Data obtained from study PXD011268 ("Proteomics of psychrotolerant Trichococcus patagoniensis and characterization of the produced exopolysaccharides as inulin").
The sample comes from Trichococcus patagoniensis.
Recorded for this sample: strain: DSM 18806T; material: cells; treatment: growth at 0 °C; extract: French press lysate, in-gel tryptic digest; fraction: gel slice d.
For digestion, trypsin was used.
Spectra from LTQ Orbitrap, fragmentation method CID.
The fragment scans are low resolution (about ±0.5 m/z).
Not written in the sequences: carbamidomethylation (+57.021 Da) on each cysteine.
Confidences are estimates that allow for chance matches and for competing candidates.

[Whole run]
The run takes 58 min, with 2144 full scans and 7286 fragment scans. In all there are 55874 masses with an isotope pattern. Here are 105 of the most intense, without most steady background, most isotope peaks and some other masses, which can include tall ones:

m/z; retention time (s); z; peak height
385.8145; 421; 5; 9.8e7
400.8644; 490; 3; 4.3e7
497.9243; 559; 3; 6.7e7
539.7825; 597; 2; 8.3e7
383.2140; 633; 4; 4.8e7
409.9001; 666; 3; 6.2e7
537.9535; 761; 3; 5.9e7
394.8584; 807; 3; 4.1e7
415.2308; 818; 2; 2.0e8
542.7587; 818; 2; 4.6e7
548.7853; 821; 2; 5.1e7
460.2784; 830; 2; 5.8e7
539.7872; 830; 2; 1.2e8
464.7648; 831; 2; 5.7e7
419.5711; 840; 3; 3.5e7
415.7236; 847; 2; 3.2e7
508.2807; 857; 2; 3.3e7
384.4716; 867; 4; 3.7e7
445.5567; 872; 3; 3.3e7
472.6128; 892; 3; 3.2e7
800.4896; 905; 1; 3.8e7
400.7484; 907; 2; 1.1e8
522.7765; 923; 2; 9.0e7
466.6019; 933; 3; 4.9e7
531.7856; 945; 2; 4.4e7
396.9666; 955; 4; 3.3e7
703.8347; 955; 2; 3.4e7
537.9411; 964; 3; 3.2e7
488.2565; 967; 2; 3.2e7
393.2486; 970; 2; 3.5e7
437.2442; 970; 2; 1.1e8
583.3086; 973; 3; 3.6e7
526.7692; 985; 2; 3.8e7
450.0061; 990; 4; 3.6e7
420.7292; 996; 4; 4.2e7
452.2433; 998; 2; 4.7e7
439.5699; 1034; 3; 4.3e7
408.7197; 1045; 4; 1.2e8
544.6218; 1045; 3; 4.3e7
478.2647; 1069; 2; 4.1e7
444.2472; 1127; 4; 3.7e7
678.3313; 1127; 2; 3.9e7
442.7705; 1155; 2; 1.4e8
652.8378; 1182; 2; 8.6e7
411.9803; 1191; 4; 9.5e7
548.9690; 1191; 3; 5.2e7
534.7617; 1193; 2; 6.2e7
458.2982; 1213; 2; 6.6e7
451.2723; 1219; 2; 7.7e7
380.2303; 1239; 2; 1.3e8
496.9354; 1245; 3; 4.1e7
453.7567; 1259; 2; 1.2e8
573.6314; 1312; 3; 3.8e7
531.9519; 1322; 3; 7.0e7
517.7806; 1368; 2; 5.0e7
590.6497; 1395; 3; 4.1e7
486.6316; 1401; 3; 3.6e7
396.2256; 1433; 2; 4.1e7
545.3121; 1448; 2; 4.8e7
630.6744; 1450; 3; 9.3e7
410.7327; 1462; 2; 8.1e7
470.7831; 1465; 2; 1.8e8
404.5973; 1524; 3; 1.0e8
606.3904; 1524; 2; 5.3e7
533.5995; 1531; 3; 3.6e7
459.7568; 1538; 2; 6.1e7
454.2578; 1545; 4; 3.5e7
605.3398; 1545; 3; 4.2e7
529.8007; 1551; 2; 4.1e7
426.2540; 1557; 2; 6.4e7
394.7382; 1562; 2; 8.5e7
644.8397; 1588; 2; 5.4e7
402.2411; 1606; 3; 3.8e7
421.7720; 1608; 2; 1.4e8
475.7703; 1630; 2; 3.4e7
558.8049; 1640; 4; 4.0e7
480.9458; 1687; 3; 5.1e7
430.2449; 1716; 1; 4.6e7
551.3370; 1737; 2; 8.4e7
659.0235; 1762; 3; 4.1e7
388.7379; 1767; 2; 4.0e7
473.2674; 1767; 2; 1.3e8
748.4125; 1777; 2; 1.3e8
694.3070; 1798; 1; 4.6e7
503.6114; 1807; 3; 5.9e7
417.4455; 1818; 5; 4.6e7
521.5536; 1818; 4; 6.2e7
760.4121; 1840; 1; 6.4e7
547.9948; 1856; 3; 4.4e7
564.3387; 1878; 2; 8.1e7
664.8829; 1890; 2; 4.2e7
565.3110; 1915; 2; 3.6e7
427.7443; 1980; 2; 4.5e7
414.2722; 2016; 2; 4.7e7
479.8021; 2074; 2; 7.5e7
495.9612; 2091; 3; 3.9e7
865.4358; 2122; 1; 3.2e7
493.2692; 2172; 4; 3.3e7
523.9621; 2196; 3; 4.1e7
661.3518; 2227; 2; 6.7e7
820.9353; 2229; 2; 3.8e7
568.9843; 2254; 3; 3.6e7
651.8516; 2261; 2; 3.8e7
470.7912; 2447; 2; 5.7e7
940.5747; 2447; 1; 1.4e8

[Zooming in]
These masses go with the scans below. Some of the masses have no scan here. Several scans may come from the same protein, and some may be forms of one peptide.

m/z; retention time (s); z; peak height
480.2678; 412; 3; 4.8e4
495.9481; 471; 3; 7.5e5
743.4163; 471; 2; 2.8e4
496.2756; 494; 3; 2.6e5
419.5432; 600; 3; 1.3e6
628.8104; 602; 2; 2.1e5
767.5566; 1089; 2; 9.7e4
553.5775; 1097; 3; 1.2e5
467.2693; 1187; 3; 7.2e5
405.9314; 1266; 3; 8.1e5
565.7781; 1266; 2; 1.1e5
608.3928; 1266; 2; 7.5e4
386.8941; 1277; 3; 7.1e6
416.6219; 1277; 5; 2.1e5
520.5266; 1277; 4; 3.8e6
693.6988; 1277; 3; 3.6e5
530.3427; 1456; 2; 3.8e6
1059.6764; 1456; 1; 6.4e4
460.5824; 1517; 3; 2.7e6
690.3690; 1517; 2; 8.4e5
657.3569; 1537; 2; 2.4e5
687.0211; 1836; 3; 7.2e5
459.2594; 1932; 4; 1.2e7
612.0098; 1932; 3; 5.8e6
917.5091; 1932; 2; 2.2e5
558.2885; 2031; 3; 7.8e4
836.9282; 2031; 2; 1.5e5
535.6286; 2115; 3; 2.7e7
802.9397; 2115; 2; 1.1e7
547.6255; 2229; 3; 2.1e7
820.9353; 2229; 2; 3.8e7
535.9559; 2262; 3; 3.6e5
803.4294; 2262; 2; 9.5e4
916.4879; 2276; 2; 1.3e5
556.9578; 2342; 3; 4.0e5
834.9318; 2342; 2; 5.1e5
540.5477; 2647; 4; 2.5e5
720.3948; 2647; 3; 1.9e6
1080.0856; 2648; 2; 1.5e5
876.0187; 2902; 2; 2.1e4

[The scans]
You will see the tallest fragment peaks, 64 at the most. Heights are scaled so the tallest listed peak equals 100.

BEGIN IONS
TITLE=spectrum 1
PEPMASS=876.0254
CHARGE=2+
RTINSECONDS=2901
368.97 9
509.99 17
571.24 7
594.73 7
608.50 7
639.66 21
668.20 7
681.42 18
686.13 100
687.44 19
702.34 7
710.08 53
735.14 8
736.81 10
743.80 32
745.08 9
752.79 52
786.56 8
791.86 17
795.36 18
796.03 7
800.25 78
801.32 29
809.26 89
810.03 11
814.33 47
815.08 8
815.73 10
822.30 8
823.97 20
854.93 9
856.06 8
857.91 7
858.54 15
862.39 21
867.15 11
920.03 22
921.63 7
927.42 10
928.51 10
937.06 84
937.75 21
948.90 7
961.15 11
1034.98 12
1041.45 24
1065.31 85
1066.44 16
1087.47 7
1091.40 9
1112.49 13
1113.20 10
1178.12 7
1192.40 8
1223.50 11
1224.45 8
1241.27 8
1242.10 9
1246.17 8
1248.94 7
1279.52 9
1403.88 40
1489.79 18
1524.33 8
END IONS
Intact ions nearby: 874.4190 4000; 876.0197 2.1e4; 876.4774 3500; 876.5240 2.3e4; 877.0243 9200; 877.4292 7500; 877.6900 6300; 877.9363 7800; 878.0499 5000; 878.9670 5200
Sequence: ILGIIEANLKPLQTLD
Conf.: near certain
From: Cytidylate kinase (cmk, A0A2T5ILL2)
Fragment matches: y6 (686.13); y7 (814.33); y8 (927.42); y9 (1041.45); y10 (1112.49); b7 (710.08); b10 (1065.31); b13 (1403.88); b13 2+ (702.34); b14 2+ (752.79); b15 2+ (809.26); y5-H2O (571.24); y6-H2O (668.20); y11-H2O (1223.50); p-H2O 2+ (867.15); b10 M+1 (1066.44); y11-H2O M+1 (1224.45)

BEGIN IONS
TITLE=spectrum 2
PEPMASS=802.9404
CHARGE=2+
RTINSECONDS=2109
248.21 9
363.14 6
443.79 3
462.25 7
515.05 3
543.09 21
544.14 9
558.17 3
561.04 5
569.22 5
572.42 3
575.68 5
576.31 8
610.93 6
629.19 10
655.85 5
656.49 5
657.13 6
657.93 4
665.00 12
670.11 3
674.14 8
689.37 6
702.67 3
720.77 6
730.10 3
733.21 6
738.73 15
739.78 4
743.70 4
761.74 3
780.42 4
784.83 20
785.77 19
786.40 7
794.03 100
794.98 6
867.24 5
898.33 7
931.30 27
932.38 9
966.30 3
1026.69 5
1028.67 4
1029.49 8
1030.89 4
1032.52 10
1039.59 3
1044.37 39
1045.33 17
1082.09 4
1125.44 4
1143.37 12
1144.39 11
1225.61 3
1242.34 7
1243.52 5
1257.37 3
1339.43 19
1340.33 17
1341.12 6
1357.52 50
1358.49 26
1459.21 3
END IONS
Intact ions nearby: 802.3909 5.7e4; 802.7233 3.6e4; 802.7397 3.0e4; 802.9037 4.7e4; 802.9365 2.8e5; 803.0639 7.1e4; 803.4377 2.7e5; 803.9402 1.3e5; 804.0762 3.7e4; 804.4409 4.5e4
Sequence: EFANVLKNLNVDTK
Conf.: near certain
From: Large ribosomal subunit protein uL4 (rplD, A0A2T5IP90)
Fragment matches: y2 (248.21); y3 (363.14); y6 (689.37); y8 (931.30); y9 (1044.37); y11 (1257.37); y11 2+ (629.19); y12 2+ (665.00); y13 2+ (738.73); b5 (561.04); b6 (674.14); b9 (1029.49); b11 (1242.34); b12 (1357.52); y5-H2O (558.17); b5-H2O (543.09); b6-NH3 (657.13); b8-H2O (898.33); b11-NH3 (1225.61); b12-H2O (1339.43); b10 or y10 (1143.37); p-H2O 2+ (794.03); y8 M+1 (932.38); y9 M+1 (1045.33); b11 M+1 (1243.52); b12-H2O M+1 (1340.33); b12 M+1 (1358.49)

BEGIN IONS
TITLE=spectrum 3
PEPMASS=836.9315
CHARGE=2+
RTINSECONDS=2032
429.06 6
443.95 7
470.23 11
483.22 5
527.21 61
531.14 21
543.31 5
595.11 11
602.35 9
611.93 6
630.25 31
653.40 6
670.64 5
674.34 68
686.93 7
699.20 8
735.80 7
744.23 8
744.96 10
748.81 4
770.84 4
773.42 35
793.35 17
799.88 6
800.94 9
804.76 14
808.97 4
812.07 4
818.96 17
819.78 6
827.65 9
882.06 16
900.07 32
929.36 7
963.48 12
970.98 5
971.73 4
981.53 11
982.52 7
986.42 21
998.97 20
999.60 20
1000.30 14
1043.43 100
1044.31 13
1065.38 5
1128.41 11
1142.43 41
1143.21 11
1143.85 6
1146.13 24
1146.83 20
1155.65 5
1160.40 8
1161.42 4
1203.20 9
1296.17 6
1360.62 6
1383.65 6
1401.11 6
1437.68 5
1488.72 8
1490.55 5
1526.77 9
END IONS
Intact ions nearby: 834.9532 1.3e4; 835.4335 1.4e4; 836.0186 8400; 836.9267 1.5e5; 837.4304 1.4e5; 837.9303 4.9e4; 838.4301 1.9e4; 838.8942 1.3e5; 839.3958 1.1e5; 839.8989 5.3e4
Sequence: SPQW[Dioxidation]VGGGVVFGPTPR
Conf.: very likely
From: Large ribosomal subunit protein uL4 (rplD, A0A2T5IP90)
Fragment matches: y4 (470.23); y5 (527.21); y6 (674.34); y7 (773.42); y9 (929.36); y10 (986.42); y11 (1043.43); y12 (1142.43); y13 (1360.62); y14 (1488.72); y14 2+ (744.96); y15 2+ (793.35); b4 (531.14); b5 (630.25); b7 (744.23); b9 (900.07); b10 (999.60); b10-H2O (981.53); b11-H2O (1128.41); b14-H2O (1383.65); a5 (602.35); p-H2O 2+ (827.65); y11 M+1 (1044.31)

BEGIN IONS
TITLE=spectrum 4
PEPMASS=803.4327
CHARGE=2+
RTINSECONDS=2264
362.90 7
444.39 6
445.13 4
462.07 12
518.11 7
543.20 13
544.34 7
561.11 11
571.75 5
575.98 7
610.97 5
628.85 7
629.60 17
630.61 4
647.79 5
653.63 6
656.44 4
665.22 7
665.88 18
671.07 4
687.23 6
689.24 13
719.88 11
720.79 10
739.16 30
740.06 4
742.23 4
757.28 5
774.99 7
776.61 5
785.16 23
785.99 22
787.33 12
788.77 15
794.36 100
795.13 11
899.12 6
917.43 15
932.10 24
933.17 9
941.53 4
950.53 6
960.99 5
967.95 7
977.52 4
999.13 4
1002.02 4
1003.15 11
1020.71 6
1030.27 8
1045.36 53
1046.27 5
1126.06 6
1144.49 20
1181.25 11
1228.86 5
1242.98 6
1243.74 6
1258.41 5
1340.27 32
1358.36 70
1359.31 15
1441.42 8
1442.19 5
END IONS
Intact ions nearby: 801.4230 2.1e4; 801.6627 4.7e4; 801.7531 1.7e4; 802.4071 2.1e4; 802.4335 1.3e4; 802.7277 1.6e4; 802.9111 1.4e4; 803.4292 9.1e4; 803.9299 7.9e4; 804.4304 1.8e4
Relative to scan 2, this peptide measures about 0.98 Da heavier. Shared peaks include scan 2's b5, y3, y6, y11 2+, y12 2+ and y13 2+.
Sequence: EFANVLKN[Deamidated]LNVDTK
Conf.: near certain
From: Large ribosomal subunit protein uL4 (rplD, A0A2T5IP90)
Fragment matches: y3 (362.90); y6 (689.24); y9 (1045.36); y11 2+ (629.60); y12 2+ (665.22); y13 2+ (739.16); b5 (561.11); b8 (917.43); b9 (1030.27); b12 (1358.36); y7-NH3 (787.33); b5-H2O (543.20); b4 or y4 (462.07); y10 or b10 (1144.49); p-H2O 2+ (794.36); y9 M+1 (1046.27); b12 M+1 (1359.31)

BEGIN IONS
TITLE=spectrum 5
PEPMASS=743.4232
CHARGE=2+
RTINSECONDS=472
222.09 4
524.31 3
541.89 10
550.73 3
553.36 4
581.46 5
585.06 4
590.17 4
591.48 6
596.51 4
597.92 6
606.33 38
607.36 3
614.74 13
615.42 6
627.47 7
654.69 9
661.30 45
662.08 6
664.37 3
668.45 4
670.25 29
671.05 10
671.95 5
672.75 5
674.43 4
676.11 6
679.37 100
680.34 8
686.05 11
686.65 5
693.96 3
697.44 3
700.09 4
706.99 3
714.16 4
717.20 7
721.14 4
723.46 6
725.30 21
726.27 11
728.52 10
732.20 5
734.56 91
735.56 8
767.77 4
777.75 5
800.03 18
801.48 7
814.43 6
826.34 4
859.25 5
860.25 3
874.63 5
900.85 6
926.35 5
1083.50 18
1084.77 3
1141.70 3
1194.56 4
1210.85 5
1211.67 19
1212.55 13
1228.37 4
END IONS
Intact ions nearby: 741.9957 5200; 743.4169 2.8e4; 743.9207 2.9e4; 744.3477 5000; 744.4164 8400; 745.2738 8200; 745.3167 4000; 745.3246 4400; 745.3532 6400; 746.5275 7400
Sequence: SAVSGGGRKPWKQK
Conf.: near certain
From: Large ribosomal subunit protein uL4 (rplD, A0A2T5IP90)
Fragment matches: y5 (686.05); y6 (814.43); y10 (1141.70); y11 2+ (614.74); y12 2+ (664.37); b11 (1083.50); b12 (1211.67); b12 2+ (606.33); b13 2+ (670.25); b12-NH3 (1194.56); b13-H2O 2+ (661.30); p-H2O 2+ (734.56); b12 M+1 (1212.55)

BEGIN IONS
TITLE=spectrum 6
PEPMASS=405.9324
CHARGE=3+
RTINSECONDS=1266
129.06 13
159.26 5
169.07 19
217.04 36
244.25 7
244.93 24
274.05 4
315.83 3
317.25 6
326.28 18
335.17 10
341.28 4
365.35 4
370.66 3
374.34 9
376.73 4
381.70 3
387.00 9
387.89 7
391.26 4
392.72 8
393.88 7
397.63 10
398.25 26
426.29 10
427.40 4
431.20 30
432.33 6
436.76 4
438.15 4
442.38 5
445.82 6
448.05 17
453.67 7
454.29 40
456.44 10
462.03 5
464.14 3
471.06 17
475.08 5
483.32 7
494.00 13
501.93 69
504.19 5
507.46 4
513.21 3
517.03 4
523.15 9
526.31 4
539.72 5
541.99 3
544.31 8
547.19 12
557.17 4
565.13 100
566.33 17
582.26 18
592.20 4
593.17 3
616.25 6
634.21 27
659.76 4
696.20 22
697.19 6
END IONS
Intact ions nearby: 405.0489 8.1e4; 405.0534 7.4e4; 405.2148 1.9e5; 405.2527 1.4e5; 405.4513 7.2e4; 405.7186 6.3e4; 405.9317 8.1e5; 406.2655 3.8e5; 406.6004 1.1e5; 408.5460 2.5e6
Sequence: RLAIKSVLSTK
Conf.: near certain
From: Large ribosomal subunit protein uL4 (rplD, A0A2T5IP90)
Fragment matches: y4 (448.05); y5 (547.19); y5 2+ (274.05); y6 (634.21); y7 2+ (381.70); y8 2+ (438.15); b4 (454.29); b5 (582.26); y4-NH3 (431.20); b6-H2O 2+ (326.28); a1 or y1-H2O (129.06); y3 or b6 2+ (335.17); y4-NH3 M+1 (432.33)

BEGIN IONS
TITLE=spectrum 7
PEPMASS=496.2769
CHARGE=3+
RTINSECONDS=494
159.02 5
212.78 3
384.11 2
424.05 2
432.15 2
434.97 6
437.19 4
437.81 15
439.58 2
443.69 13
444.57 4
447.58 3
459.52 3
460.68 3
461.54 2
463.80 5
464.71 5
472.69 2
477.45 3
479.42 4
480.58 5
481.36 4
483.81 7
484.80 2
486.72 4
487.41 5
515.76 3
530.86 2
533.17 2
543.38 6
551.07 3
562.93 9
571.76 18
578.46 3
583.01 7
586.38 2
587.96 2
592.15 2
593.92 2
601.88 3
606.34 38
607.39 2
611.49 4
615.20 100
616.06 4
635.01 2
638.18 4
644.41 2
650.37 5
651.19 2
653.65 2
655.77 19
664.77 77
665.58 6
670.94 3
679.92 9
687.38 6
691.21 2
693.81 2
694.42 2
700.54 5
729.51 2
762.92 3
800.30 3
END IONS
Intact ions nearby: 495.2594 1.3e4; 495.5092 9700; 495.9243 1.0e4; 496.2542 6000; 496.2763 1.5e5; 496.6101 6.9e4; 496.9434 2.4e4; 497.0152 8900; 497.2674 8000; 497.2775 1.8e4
Against scan 5, the neutral mass is about 0.98 Da heavier. The peaks in common include scan 5's b12 2+, y11 2+ and y12 2+.
Sequence: SAVSGGGRKPWKQ[Deamidated]K
Conf.: very likely
From: Large ribosomal subunit protein uL4 (rplD, A0A2T5IP90)
Fragment matches: y5 (687.38); y10 2+ (571.76); y11 2+ (615.20); y12 2+ (664.77); y12 3+ (443.69); b9 (800.30); b12 2+ (606.34); y10-H2O 2+ (562.93); y12-H2O 2+ (655.77); y12-H2O 3+ (437.81)

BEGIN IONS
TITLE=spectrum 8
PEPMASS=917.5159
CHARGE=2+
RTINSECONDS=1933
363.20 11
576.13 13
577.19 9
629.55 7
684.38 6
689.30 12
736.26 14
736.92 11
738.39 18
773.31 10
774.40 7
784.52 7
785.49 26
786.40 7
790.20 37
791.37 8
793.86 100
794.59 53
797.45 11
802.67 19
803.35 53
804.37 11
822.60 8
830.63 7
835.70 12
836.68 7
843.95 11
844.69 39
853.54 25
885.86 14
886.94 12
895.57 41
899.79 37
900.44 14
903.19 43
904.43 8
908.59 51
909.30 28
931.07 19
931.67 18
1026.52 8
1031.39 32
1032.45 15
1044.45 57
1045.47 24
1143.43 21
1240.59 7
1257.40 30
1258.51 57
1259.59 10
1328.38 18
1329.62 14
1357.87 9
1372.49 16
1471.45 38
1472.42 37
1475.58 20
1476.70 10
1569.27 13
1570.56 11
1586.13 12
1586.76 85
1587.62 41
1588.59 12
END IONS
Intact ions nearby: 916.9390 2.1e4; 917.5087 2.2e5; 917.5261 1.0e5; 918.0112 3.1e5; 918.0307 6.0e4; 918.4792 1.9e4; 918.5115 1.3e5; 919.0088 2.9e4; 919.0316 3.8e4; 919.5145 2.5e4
Relative to scan 2, this peptide measures about 229.15 Da heavier. Recurring here: scan 2's y3, y6, y8, y9, y11 and y13 2+. Shifted by that mass: scan 2's b5 to 790.20 (b7 here), b6 to 903.19 (b8 here), b9 to 1258.51 (b11 here), b11 to 1471.45 (b13 here), b12 to 1586.76 (b14 here).
Sequence: TKEFANVLKNLNVDTK
Conf.: near certain
From: Large ribosomal subunit protein uL4 (rplD, A0A2T5IP90)
Fragment matches: y3 (363.20); y5 (576.13); y6 (689.30); y7 (803.35); y8 (931.07); y9 (1044.45); y10 (1143.43); y11 (1257.40); y12 (1328.38); y13 (1475.58); y13 2+ (738.39); y14 2+ (802.67); b7 (790.20); b8 (903.19); b9 (1031.39); b11 (1258.51); b12 (1372.49); b13 (1471.45); b13 2+ (736.26); b14 (1586.76); y9-H2O (1026.52); b7-NH3 (773.31); b14 2+ or y14-H2O 2+ (793.86); p-H2O 2+ (908.59); b7 M+1 (791.37); y7 M+1 (804.37); b9 M+1 (1032.45); y9 M+1 (1045.47); b11 M+1 (1259.59); b13 M+1 (1472.42); y13 M+1 (1476.70); b14 M+1 (1587.62)

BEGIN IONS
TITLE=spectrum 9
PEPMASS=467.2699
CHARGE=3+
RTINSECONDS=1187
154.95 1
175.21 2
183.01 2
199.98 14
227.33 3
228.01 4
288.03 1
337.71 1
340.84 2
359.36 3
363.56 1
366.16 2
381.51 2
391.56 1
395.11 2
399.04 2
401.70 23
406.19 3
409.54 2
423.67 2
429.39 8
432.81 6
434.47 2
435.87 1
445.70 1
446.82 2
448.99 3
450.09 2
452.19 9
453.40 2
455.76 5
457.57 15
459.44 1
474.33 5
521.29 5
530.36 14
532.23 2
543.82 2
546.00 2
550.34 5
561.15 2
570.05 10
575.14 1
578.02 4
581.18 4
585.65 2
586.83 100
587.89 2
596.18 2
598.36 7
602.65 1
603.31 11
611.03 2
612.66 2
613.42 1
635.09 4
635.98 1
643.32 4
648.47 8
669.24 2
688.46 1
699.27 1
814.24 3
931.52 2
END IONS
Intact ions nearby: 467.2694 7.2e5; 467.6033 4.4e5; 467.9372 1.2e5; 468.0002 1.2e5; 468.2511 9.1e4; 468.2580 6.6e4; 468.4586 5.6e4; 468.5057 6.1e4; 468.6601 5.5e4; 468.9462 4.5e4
Sequence: NIIKEAKEDALR
Conf.: near certain
From: ATP synthase subunit b (atpF, A0A2T5IN75)
Fragment matches: y1 (175.21); y3 (359.36); y4 (474.33); y5 (603.31); y6 2+ (366.16); y7 2+ (401.70); y8 (931.52); y9 2+ (530.36); y10 2+ (586.83); y11 2+ (643.32); b2 (228.01); b5 (598.36); b4-NH3 (452.19); a2 (199.98); y8-H2O 2+ or y8-NH3 2+ (457.57)

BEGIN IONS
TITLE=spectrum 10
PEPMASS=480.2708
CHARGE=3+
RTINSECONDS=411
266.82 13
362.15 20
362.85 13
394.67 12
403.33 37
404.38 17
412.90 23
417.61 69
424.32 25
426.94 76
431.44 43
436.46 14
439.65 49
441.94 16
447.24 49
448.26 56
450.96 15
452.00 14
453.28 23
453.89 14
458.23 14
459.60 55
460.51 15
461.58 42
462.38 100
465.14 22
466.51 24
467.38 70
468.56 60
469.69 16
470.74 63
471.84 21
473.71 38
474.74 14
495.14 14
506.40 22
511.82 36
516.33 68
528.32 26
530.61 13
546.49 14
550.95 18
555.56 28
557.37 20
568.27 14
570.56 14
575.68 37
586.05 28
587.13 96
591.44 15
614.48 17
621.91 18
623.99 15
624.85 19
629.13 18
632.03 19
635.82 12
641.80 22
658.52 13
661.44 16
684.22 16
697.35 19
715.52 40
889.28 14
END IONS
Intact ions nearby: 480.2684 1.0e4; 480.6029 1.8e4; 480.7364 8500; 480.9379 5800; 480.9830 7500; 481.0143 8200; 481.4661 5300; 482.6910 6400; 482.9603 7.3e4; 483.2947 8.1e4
Sequence: ASLRQ[Deamidated]GTHAVKNR
Conf.: near certain
From: Large ribosomal subunit protein uL4 (rplD, A0A2T5IP90)
Fragment matches: y4 (516.33); y6 2+ (362.85); y8 2+ (441.94); y9 2+ (506.40); b5 (557.37); b6 (614.48); b7 (715.52); b8 2+ (426.94); b9 2+ (462.38); b10 2+ (511.82)

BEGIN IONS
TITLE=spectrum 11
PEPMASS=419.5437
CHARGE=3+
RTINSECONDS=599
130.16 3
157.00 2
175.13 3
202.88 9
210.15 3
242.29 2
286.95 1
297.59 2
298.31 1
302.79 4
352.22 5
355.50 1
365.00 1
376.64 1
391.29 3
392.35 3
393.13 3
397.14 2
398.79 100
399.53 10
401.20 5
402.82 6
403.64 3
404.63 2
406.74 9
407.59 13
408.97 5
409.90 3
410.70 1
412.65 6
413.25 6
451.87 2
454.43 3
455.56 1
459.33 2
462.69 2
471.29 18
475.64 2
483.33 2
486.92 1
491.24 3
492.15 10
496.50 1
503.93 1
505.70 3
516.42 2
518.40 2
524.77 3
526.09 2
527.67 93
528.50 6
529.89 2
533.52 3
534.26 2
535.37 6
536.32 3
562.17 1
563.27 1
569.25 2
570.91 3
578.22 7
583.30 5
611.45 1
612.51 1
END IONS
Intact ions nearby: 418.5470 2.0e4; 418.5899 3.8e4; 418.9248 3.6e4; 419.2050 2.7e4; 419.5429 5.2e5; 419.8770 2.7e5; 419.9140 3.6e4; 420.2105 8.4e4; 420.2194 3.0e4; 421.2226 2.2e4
Sequence: TTICAVQHNGR
Conf.: near certain
From: ATP-dependent protease subunit HslV (hslV, A0A2T5IKX3)
Fragment matches: y4 (483.33); y7 2+ (391.29); y8 2+ (471.29); y9 2+ (527.67); b2 (202.88)

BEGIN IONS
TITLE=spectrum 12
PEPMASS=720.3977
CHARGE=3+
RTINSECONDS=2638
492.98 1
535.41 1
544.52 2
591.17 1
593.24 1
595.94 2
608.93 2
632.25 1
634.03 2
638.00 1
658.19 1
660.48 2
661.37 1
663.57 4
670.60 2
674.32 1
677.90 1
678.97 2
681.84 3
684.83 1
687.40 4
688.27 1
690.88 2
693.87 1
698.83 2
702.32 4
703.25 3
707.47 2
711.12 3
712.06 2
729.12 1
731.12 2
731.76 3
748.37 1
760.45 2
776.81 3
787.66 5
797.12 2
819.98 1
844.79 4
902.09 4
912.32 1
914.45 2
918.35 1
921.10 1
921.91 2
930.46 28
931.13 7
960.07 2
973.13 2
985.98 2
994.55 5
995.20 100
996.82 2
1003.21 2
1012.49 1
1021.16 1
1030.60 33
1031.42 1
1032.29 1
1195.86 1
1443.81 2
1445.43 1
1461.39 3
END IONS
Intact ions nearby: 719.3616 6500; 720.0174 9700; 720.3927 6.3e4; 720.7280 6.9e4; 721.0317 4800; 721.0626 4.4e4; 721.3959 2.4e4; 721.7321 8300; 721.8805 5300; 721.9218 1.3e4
Sequence: VAEGDLIVVETLNFDAPKTK
Conf.: near certain
From: Large ribosomal subunit protein uL4 (rplD, A0A2T5IP90)
Fragment matches: y13 2+ (731.76); y15 2+ (844.79); y16 2+ (902.09); y17 2+ (930.46); y18 2+ (995.20); y19 2+ (1030.60)

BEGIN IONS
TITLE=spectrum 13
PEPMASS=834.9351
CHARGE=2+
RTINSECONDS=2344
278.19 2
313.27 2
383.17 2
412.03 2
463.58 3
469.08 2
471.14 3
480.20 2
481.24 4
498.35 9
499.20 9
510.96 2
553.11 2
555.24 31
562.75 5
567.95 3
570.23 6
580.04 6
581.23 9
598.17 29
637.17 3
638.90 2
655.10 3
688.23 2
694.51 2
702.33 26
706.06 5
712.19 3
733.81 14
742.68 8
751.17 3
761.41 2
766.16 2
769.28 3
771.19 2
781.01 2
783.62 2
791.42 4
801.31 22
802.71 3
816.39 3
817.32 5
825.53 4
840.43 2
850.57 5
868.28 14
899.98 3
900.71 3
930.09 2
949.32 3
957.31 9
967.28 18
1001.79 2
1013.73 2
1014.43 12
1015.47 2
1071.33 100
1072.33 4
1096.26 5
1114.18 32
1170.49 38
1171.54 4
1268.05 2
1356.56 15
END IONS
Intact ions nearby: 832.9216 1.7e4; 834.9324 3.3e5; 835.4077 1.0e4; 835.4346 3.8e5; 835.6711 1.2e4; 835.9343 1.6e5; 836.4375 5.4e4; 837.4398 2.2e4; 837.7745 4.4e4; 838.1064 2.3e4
Compared with scan 3, the neutral mass is about 3.99 Da lighter. Moved by the same mass, divided by the ion's charge: that scan's y13 to 1356.56, y14 2+ to 742.68, y15 2+ to 791.42.
Sequence: SPQWVGGGVVFGPT[Formyl]PR
Conf.: very likely
From: Large ribosomal subunit protein uL4 (rplD, A0A2T5IP90)
Fragment matches: y4 (498.35); y5 (555.24); y6 (702.33); y7 (801.31); y9 (957.31); y10 (1014.43); y11 (1071.33); y12 (1170.49); y13 (1356.56); y14 2+ (742.68); y15 2+ (791.42); b5 (598.17); b6 (655.10); b7 (712.19); b8 (769.28); b9 (868.28); b10 (967.28); b11 (1114.18); y4-H2O (480.20); y14-H2O 2+ (733.81); b5-H2O (580.04); b5-NH3 (581.23); b6-H2O (637.17); b8-H2O (751.17); b10-H2O (949.32); a4 (471.14); a5 (570.23); y10 M+1 (1015.47); y11 M+1 (1072.33)

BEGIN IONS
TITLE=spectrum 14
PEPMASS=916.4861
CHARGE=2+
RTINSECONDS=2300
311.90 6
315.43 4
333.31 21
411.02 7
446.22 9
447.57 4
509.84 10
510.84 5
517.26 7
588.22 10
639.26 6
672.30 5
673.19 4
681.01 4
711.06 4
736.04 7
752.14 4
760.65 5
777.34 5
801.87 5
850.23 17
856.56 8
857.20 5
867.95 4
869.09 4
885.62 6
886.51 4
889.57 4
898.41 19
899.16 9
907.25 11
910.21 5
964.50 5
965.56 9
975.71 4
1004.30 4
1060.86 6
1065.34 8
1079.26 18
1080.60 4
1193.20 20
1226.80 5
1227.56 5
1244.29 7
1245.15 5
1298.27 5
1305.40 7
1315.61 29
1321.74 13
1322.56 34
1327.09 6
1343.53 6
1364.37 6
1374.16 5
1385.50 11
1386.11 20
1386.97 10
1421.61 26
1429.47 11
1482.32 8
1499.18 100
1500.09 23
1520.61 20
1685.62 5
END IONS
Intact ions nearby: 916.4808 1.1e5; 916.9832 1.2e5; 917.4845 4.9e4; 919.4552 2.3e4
Sequence: VLVVVENDNDFAALSAR
Conf.: near certain
From: Large ribosomal subunit protein uL4 (rplD, A0A2T5IP90)
Fragment matches: y3 (333.31); y4 (446.22); y5 (517.26); y6 (588.22); y12 (1322.56); y13 (1421.61); y14 (1520.61); b6 (639.26); b12 (1315.61); y12-NH3 (1305.40); b9-NH3 (965.56); b10-NH3 (1080.60); y8 or b8-H2O (850.23); y10 or b10-H2O (1079.26); p-H2O 2+ (907.25)

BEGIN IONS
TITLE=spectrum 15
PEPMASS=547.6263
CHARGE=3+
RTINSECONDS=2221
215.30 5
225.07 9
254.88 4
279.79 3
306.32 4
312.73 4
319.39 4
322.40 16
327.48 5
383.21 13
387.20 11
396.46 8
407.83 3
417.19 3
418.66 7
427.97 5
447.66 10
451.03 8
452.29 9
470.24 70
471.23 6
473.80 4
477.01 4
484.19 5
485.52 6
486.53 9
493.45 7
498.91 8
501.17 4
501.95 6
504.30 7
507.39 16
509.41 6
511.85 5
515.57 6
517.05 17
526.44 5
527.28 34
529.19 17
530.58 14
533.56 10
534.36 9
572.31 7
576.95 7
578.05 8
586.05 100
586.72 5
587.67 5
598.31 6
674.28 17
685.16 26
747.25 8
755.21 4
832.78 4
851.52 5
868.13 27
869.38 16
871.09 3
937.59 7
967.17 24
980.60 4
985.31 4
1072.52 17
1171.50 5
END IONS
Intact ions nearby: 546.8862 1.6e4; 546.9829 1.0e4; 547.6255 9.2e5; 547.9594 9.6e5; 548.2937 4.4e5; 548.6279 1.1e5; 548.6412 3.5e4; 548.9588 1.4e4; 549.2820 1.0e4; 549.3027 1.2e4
Relative to scan 13, this peptide measures about 28.00 Da lighter. Recurring here: scan 13's b5 and b9. Shifted by that mass: that scan's y4 to 470.24, y5 to 527.28, y6 to 674.28.
Sequence: SPQWVGGGVVFGPTPR
Conf.: near certain
From: Large ribosomal subunit protein uL4 (rplD, A0A2T5IP90)
Fragment matches: y4 (470.24); y5 (527.28); y6 (674.28); y7 2+ (387.20); b5 (598.31); b9 (868.13); b10 2+ (484.19); b12 (1171.50); b12 2+ (586.05); b14 2+ (685.16); y4-H2O (452.29); y4 M+1 (471.23)

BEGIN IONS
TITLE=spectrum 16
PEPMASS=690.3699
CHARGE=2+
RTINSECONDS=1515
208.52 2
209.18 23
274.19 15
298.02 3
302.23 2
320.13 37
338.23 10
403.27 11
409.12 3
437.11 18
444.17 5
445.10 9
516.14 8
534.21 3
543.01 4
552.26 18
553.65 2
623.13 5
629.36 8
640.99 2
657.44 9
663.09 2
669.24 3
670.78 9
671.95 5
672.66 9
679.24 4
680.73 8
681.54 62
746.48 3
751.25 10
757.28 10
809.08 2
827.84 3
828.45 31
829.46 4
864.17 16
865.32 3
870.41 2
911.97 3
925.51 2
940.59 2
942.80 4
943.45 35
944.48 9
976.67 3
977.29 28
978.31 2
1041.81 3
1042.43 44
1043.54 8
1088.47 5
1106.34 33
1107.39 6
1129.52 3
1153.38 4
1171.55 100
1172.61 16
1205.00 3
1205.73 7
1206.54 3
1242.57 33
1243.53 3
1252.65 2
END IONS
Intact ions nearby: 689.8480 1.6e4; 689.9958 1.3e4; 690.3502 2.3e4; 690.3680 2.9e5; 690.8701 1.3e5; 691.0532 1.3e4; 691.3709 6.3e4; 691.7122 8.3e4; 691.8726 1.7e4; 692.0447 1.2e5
Sequence: HAEVDAQLIEVR
Conf.: near certain
From: ATP synthase subunit b (atpF, A0A2T5IN75)
Fragment matches: y2 (274.19); y3 (403.27); y4 (516.14); y5 (629.36); y6 (757.28); y7 (828.45); y8 (943.45); y9 (1042.43); y10 (1171.55); y11 (1242.57); b2 (209.18); b3 (338.23); b4 (437.11); b5 (552.26); b6 (623.13); b7 (751.25); b8 (864.17); b9 (977.29); b10 (1106.34); b11 (1205.73); y8-H2O (925.51); b3-H2O (320.13); b5-H2O (534.21); b10-H2O (1088.47); a4 (409.12); p-H2O 2+ (681.54); y7 M+1 (829.46); b8 M+1 (865.32); y8 M+1 (944.48); b9 M+1 (978.31); y9 M+1 (1043.54); b10 M+1 (1107.39); y10 M+1 (1172.61); b11 M+1 (1206.54); y11 M+1 (1243.53)

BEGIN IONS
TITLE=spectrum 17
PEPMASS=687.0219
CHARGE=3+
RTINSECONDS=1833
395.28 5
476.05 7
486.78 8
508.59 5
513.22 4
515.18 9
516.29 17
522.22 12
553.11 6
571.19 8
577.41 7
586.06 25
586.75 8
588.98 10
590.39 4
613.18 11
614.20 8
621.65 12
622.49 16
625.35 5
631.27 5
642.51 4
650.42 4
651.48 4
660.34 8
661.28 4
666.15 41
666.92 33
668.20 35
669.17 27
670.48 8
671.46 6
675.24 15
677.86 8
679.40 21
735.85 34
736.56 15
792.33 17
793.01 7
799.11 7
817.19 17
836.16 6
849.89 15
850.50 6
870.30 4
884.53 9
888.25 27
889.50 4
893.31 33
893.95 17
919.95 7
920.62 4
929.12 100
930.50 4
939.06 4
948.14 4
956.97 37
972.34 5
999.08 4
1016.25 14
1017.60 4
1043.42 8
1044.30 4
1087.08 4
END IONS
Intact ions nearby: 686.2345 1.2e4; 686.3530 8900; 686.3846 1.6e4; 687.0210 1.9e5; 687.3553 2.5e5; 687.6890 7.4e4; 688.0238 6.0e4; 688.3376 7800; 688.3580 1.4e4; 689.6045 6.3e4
Sequence: TTASDILNRAQAEGNEIQK
Conf.: near certain
From: ATP synthase subunit b (atpF, A0A2T5IN75)
Fragment matches: y5 (631.27); y7 (817.19); y8 (888.25); y9 (1016.25); y9 2+ (508.59); y11 2+ (622.49); y12 2+ (679.40); y13 2+ (735.85); y14 2+ (792.33); y15 2+ (849.89); y16 2+ (893.31); y17 2+ (929.12); b5 (476.05); b6 (588.98); b9 (972.34); b9 2+ (486.78); b10 (1043.42); b10 2+ (522.22); b11 2+ (586.06); b12 2+ (621.65); b18 2+ (956.97); y8-H2O (870.30); b10 M+1 (1044.30)

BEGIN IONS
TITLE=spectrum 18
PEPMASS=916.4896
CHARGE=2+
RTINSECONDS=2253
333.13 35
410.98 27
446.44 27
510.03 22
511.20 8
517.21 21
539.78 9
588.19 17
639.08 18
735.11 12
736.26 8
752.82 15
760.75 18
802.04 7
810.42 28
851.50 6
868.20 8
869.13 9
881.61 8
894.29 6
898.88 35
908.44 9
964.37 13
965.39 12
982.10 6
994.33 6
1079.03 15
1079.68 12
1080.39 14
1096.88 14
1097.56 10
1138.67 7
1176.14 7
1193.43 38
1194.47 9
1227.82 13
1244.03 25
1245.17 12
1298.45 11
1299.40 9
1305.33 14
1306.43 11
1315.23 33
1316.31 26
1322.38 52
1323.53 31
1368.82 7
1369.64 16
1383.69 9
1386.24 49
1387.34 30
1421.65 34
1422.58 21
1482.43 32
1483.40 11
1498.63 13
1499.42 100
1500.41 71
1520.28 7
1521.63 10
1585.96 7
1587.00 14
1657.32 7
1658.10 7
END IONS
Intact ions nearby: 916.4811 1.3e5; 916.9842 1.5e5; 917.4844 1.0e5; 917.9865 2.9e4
Same precursor as scan 14. Recurring here: that scan's b6, b12, y3, y5, y6, y12, y13 and y14.
Sequence: VLVVVENDNDFAALSAR
Conf.: near certain
From: Large ribosomal subunit protein uL4 (rplD, A0A2T5IP90)
Fragment matches: y3 (333.13); y5 (517.21); y6 (588.19); y9 (964.37); y11 (1193.43); y12 (1322.38); y13 (1421.65); y14 (1520.28); y14 2+ (760.75); y15 2+ (810.42); b4 (410.98); b5 (510.03); b6 (639.08); b8 (868.20); b9 (982.10); b10 (1097.56); b12 (1315.23); b13 (1386.24); b14 (1499.42); y11-NH3 (1176.14); y12-NH3 (1305.33); b10-NH3 (1080.39); b12-NH3 (1298.45); y7 or b7-H2O (735.11); b5 M+1 (511.20); y11 M+1 (1194.47); b12-NH3 M+1 (1299.40); y12-NH3 M+1 (1306.43); b12 M+1 (1316.31); y12 M+1 (1323.53); b13 M+1 (1387.34); y13 M+1 (1422.58); b14 M+1 (1500.41)

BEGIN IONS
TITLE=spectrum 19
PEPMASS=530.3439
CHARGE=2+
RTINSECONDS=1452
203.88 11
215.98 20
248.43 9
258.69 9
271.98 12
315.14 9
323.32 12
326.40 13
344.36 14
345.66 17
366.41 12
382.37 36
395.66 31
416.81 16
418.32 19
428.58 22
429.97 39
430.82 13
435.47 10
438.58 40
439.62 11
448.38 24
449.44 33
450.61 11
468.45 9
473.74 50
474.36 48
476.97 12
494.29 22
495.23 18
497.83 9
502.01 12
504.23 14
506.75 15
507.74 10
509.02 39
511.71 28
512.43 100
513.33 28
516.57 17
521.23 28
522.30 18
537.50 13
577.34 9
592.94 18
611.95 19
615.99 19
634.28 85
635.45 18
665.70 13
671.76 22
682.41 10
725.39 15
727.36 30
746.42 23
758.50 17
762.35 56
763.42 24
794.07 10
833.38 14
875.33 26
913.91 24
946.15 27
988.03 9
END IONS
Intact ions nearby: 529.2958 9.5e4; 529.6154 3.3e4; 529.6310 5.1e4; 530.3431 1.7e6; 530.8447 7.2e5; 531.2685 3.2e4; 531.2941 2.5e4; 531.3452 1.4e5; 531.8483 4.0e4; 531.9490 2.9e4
Sequence: LAIKSVLSTK
Conf.: near certain
From: Large ribosomal subunit protein uL4 (rplD, A0A2T5IP90)
Fragment matches: y6 (634.28); y7 (762.35); y8 (875.33); y8 2+ (438.58); y9 2+ (473.74); b7 (725.39); p-H2O 2+ (521.23); y6 M+1 (635.45); y7 M+1 (763.42)

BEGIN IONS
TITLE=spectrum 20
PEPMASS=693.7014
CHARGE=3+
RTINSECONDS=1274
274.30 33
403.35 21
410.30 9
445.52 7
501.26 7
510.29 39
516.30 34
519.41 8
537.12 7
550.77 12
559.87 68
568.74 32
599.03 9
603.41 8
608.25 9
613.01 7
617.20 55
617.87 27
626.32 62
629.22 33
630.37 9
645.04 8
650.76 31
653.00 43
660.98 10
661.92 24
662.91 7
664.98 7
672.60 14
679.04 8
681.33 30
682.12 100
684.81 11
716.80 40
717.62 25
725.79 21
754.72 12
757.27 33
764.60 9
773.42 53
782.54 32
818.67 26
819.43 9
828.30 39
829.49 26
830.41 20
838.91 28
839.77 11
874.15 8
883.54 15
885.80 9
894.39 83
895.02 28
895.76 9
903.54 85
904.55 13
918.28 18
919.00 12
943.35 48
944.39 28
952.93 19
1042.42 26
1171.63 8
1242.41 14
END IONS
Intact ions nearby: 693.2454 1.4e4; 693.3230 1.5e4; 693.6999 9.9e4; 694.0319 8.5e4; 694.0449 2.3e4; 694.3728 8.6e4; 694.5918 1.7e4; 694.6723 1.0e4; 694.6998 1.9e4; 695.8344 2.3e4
Compared with scan 16, this peptide measures about 699.36 Da heavier. Shared peaks include scan 16's y4, y5, y6, y7, y8, y9, y10 and y11.
Sequence: ENAEKKHAEVDAQLIEVR
Conf.: near certain
From: ATP synthase subunit b (atpF, A0A2T5IN75)
Fragment matches: y4 (516.30); y5 (629.22); y6 (757.27); y7 (828.30); y8 (943.35); y9 (1042.42); y10 (1171.63); y11 (1242.41); y13 2+ (754.72); y14 2+ (818.67); y16 2+ (918.28); y17 3+ (650.76); b9 2+ (519.41); b10 2+ (568.74); b11 2+ (626.32); b12 2+ (661.92); b13 2+ (725.79); b14 2+ (782.54); b15 2+ (838.91); b16 2+ (903.54); b17 2+ (952.93); y12-H2O 2+ (681.33); b9-H2O 2+ (510.29); b11-H2O 2+ (617.20); b13-H2O 2+ (716.80); b14-H2O 2+ (773.42); b16-H2O 2+ (894.39); b15 3+ or b10-H2O 2+ (559.87); y5 M+1 (630.37); y7 M+1 (829.49); y8 M+1 (944.39)

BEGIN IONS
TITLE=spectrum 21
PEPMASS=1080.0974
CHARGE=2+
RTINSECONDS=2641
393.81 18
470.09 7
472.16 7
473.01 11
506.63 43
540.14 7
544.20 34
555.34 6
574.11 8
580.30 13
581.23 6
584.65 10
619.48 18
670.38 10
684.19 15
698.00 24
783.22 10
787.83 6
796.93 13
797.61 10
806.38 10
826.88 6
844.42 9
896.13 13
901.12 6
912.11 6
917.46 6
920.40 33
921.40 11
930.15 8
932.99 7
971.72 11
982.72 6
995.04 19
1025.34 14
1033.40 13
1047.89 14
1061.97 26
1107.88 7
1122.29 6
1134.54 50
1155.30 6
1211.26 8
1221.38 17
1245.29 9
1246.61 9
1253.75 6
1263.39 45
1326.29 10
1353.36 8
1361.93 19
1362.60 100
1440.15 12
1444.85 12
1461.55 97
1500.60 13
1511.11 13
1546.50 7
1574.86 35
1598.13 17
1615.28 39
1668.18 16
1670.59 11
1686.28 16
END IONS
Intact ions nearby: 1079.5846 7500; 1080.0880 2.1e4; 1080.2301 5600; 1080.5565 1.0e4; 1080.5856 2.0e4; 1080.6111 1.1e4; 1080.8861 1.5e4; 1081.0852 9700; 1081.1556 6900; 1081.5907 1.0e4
Sequence: VAEGDLIVVETLNFDAPKTK
Conf.: near certain
From: Large ribosomal subunit protein uL4 (rplD, A0A2T5IP90)
Fragment matches: y4 (473.01); y5 (544.20); y7 (806.38); y8 (920.40); y9 (1033.40); y10 (1134.54); y11 (1263.39); y12 (1362.60); y13 (1461.55); y14 (1574.86); y14 2+ (787.83); y15 2+ (844.42); y18 2+ (995.04); b5 (472.16); b7 (698.00); b9 (896.13); b10 (1025.34); b13 (1353.36); b14 (1500.60); a7 (670.38); y8 M+1 (921.40)

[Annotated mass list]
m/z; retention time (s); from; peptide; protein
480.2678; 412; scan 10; ASLRQ[Deamidated]GTHAVKNR; rplD
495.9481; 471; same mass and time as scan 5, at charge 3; SAVSGGGRKPWKQK; rplD
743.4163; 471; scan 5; SAVSGGGRKPWKQK; rplD
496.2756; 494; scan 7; SAVSGGGRKPWKQ[Deamidated]K; rplD
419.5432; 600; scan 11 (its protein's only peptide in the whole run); TTICAVQHNGR; hslV (rests on one peptide)
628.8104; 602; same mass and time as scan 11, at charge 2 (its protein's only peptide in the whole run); TTICAVQHNGR; hslV (rests on one peptide)
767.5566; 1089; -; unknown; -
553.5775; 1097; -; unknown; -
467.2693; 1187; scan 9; NIIKEAKEDALR; atpF
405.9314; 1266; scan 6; RLAIKSVLSTK; rplD
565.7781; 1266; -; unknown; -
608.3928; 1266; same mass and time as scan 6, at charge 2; RLAIKSVLSTK; rplD
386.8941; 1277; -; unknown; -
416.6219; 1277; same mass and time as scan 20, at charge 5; ENAEKKHAEVDAQLIEVR; atpF
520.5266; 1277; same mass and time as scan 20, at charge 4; ENAEKKHAEVDAQLIEVR; atpF
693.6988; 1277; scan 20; ENAEKKHAEVDAQLIEVR; atpF
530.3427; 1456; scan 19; LAIKSVLSTK; rplD
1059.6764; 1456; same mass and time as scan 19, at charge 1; LAIKSVLSTK; rplD
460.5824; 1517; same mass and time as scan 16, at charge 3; HAEVDAQLIEVR; atpF
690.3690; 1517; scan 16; HAEVDAQLIEVR; atpF
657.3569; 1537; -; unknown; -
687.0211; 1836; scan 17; TTASDILNRAQAEGNEIQK; atpF
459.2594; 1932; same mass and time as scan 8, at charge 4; TKEFANVLKNLNVDTK; rplD
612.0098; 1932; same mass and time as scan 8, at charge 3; TKEFANVLKNLNVDTK; rplD
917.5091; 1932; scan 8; TKEFANVLKNLNVDTK; rplD
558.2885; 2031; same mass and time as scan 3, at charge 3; SPQW[Dioxidation]VGGGVVFGPTPR; rplD
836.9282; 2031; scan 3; SPQW[Dioxidation]VGGGVVFGPTPR; rplD
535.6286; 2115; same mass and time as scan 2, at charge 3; EFANVLKNLNVDTK; rplD
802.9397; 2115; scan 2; EFANVLKNLNVDTK; rplD
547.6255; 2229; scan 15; SPQWVGGGVVFGPTPR; rplD
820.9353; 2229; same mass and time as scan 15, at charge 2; SPQWVGGGVVFGPTPR; rplD
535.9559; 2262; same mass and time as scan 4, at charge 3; EFANVLKN[Deamidated]LNVDTK; rplD
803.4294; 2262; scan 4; EFANVLKN[Deamidated]LNVDTK; rplD
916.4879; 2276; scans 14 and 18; VLVVVENDNDFAALSAR; rplD
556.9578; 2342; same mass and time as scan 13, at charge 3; SPQWVGGGVVFGPT[Formyl]PR; rplD
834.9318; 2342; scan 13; SPQWVGGGVVFGPT[Formyl]PR; rplD
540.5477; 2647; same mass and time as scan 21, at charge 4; VAEGDLIVVETLNFDAPKTK; rplD
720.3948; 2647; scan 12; VAEGDLIVVETLNFDAPKTK; rplD
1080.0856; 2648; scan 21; VAEGDLIVVETLNFDAPKTK; rplD
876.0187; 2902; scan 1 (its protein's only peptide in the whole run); ILGIIEANLKPLQTLD; cmk (rests on one peptide)

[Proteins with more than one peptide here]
- Scans 2, 3, 4, 5, 6, 7, 8, 10, 12, 13, 14, 15, 18, 19 and 21: 9 peptides of Large ribosomal subunit protein uL4 (rplD, A0A2T5IP90). These scans cover residues 42-68, 80-95 and 107-168 of its 207 residues.
- Scans 9, 16, 17 and 20: 4 peptides of ATP synthase subunit b (atpF, A0A2T5IN75). These scans cover residues 61-109 of its 167 residues.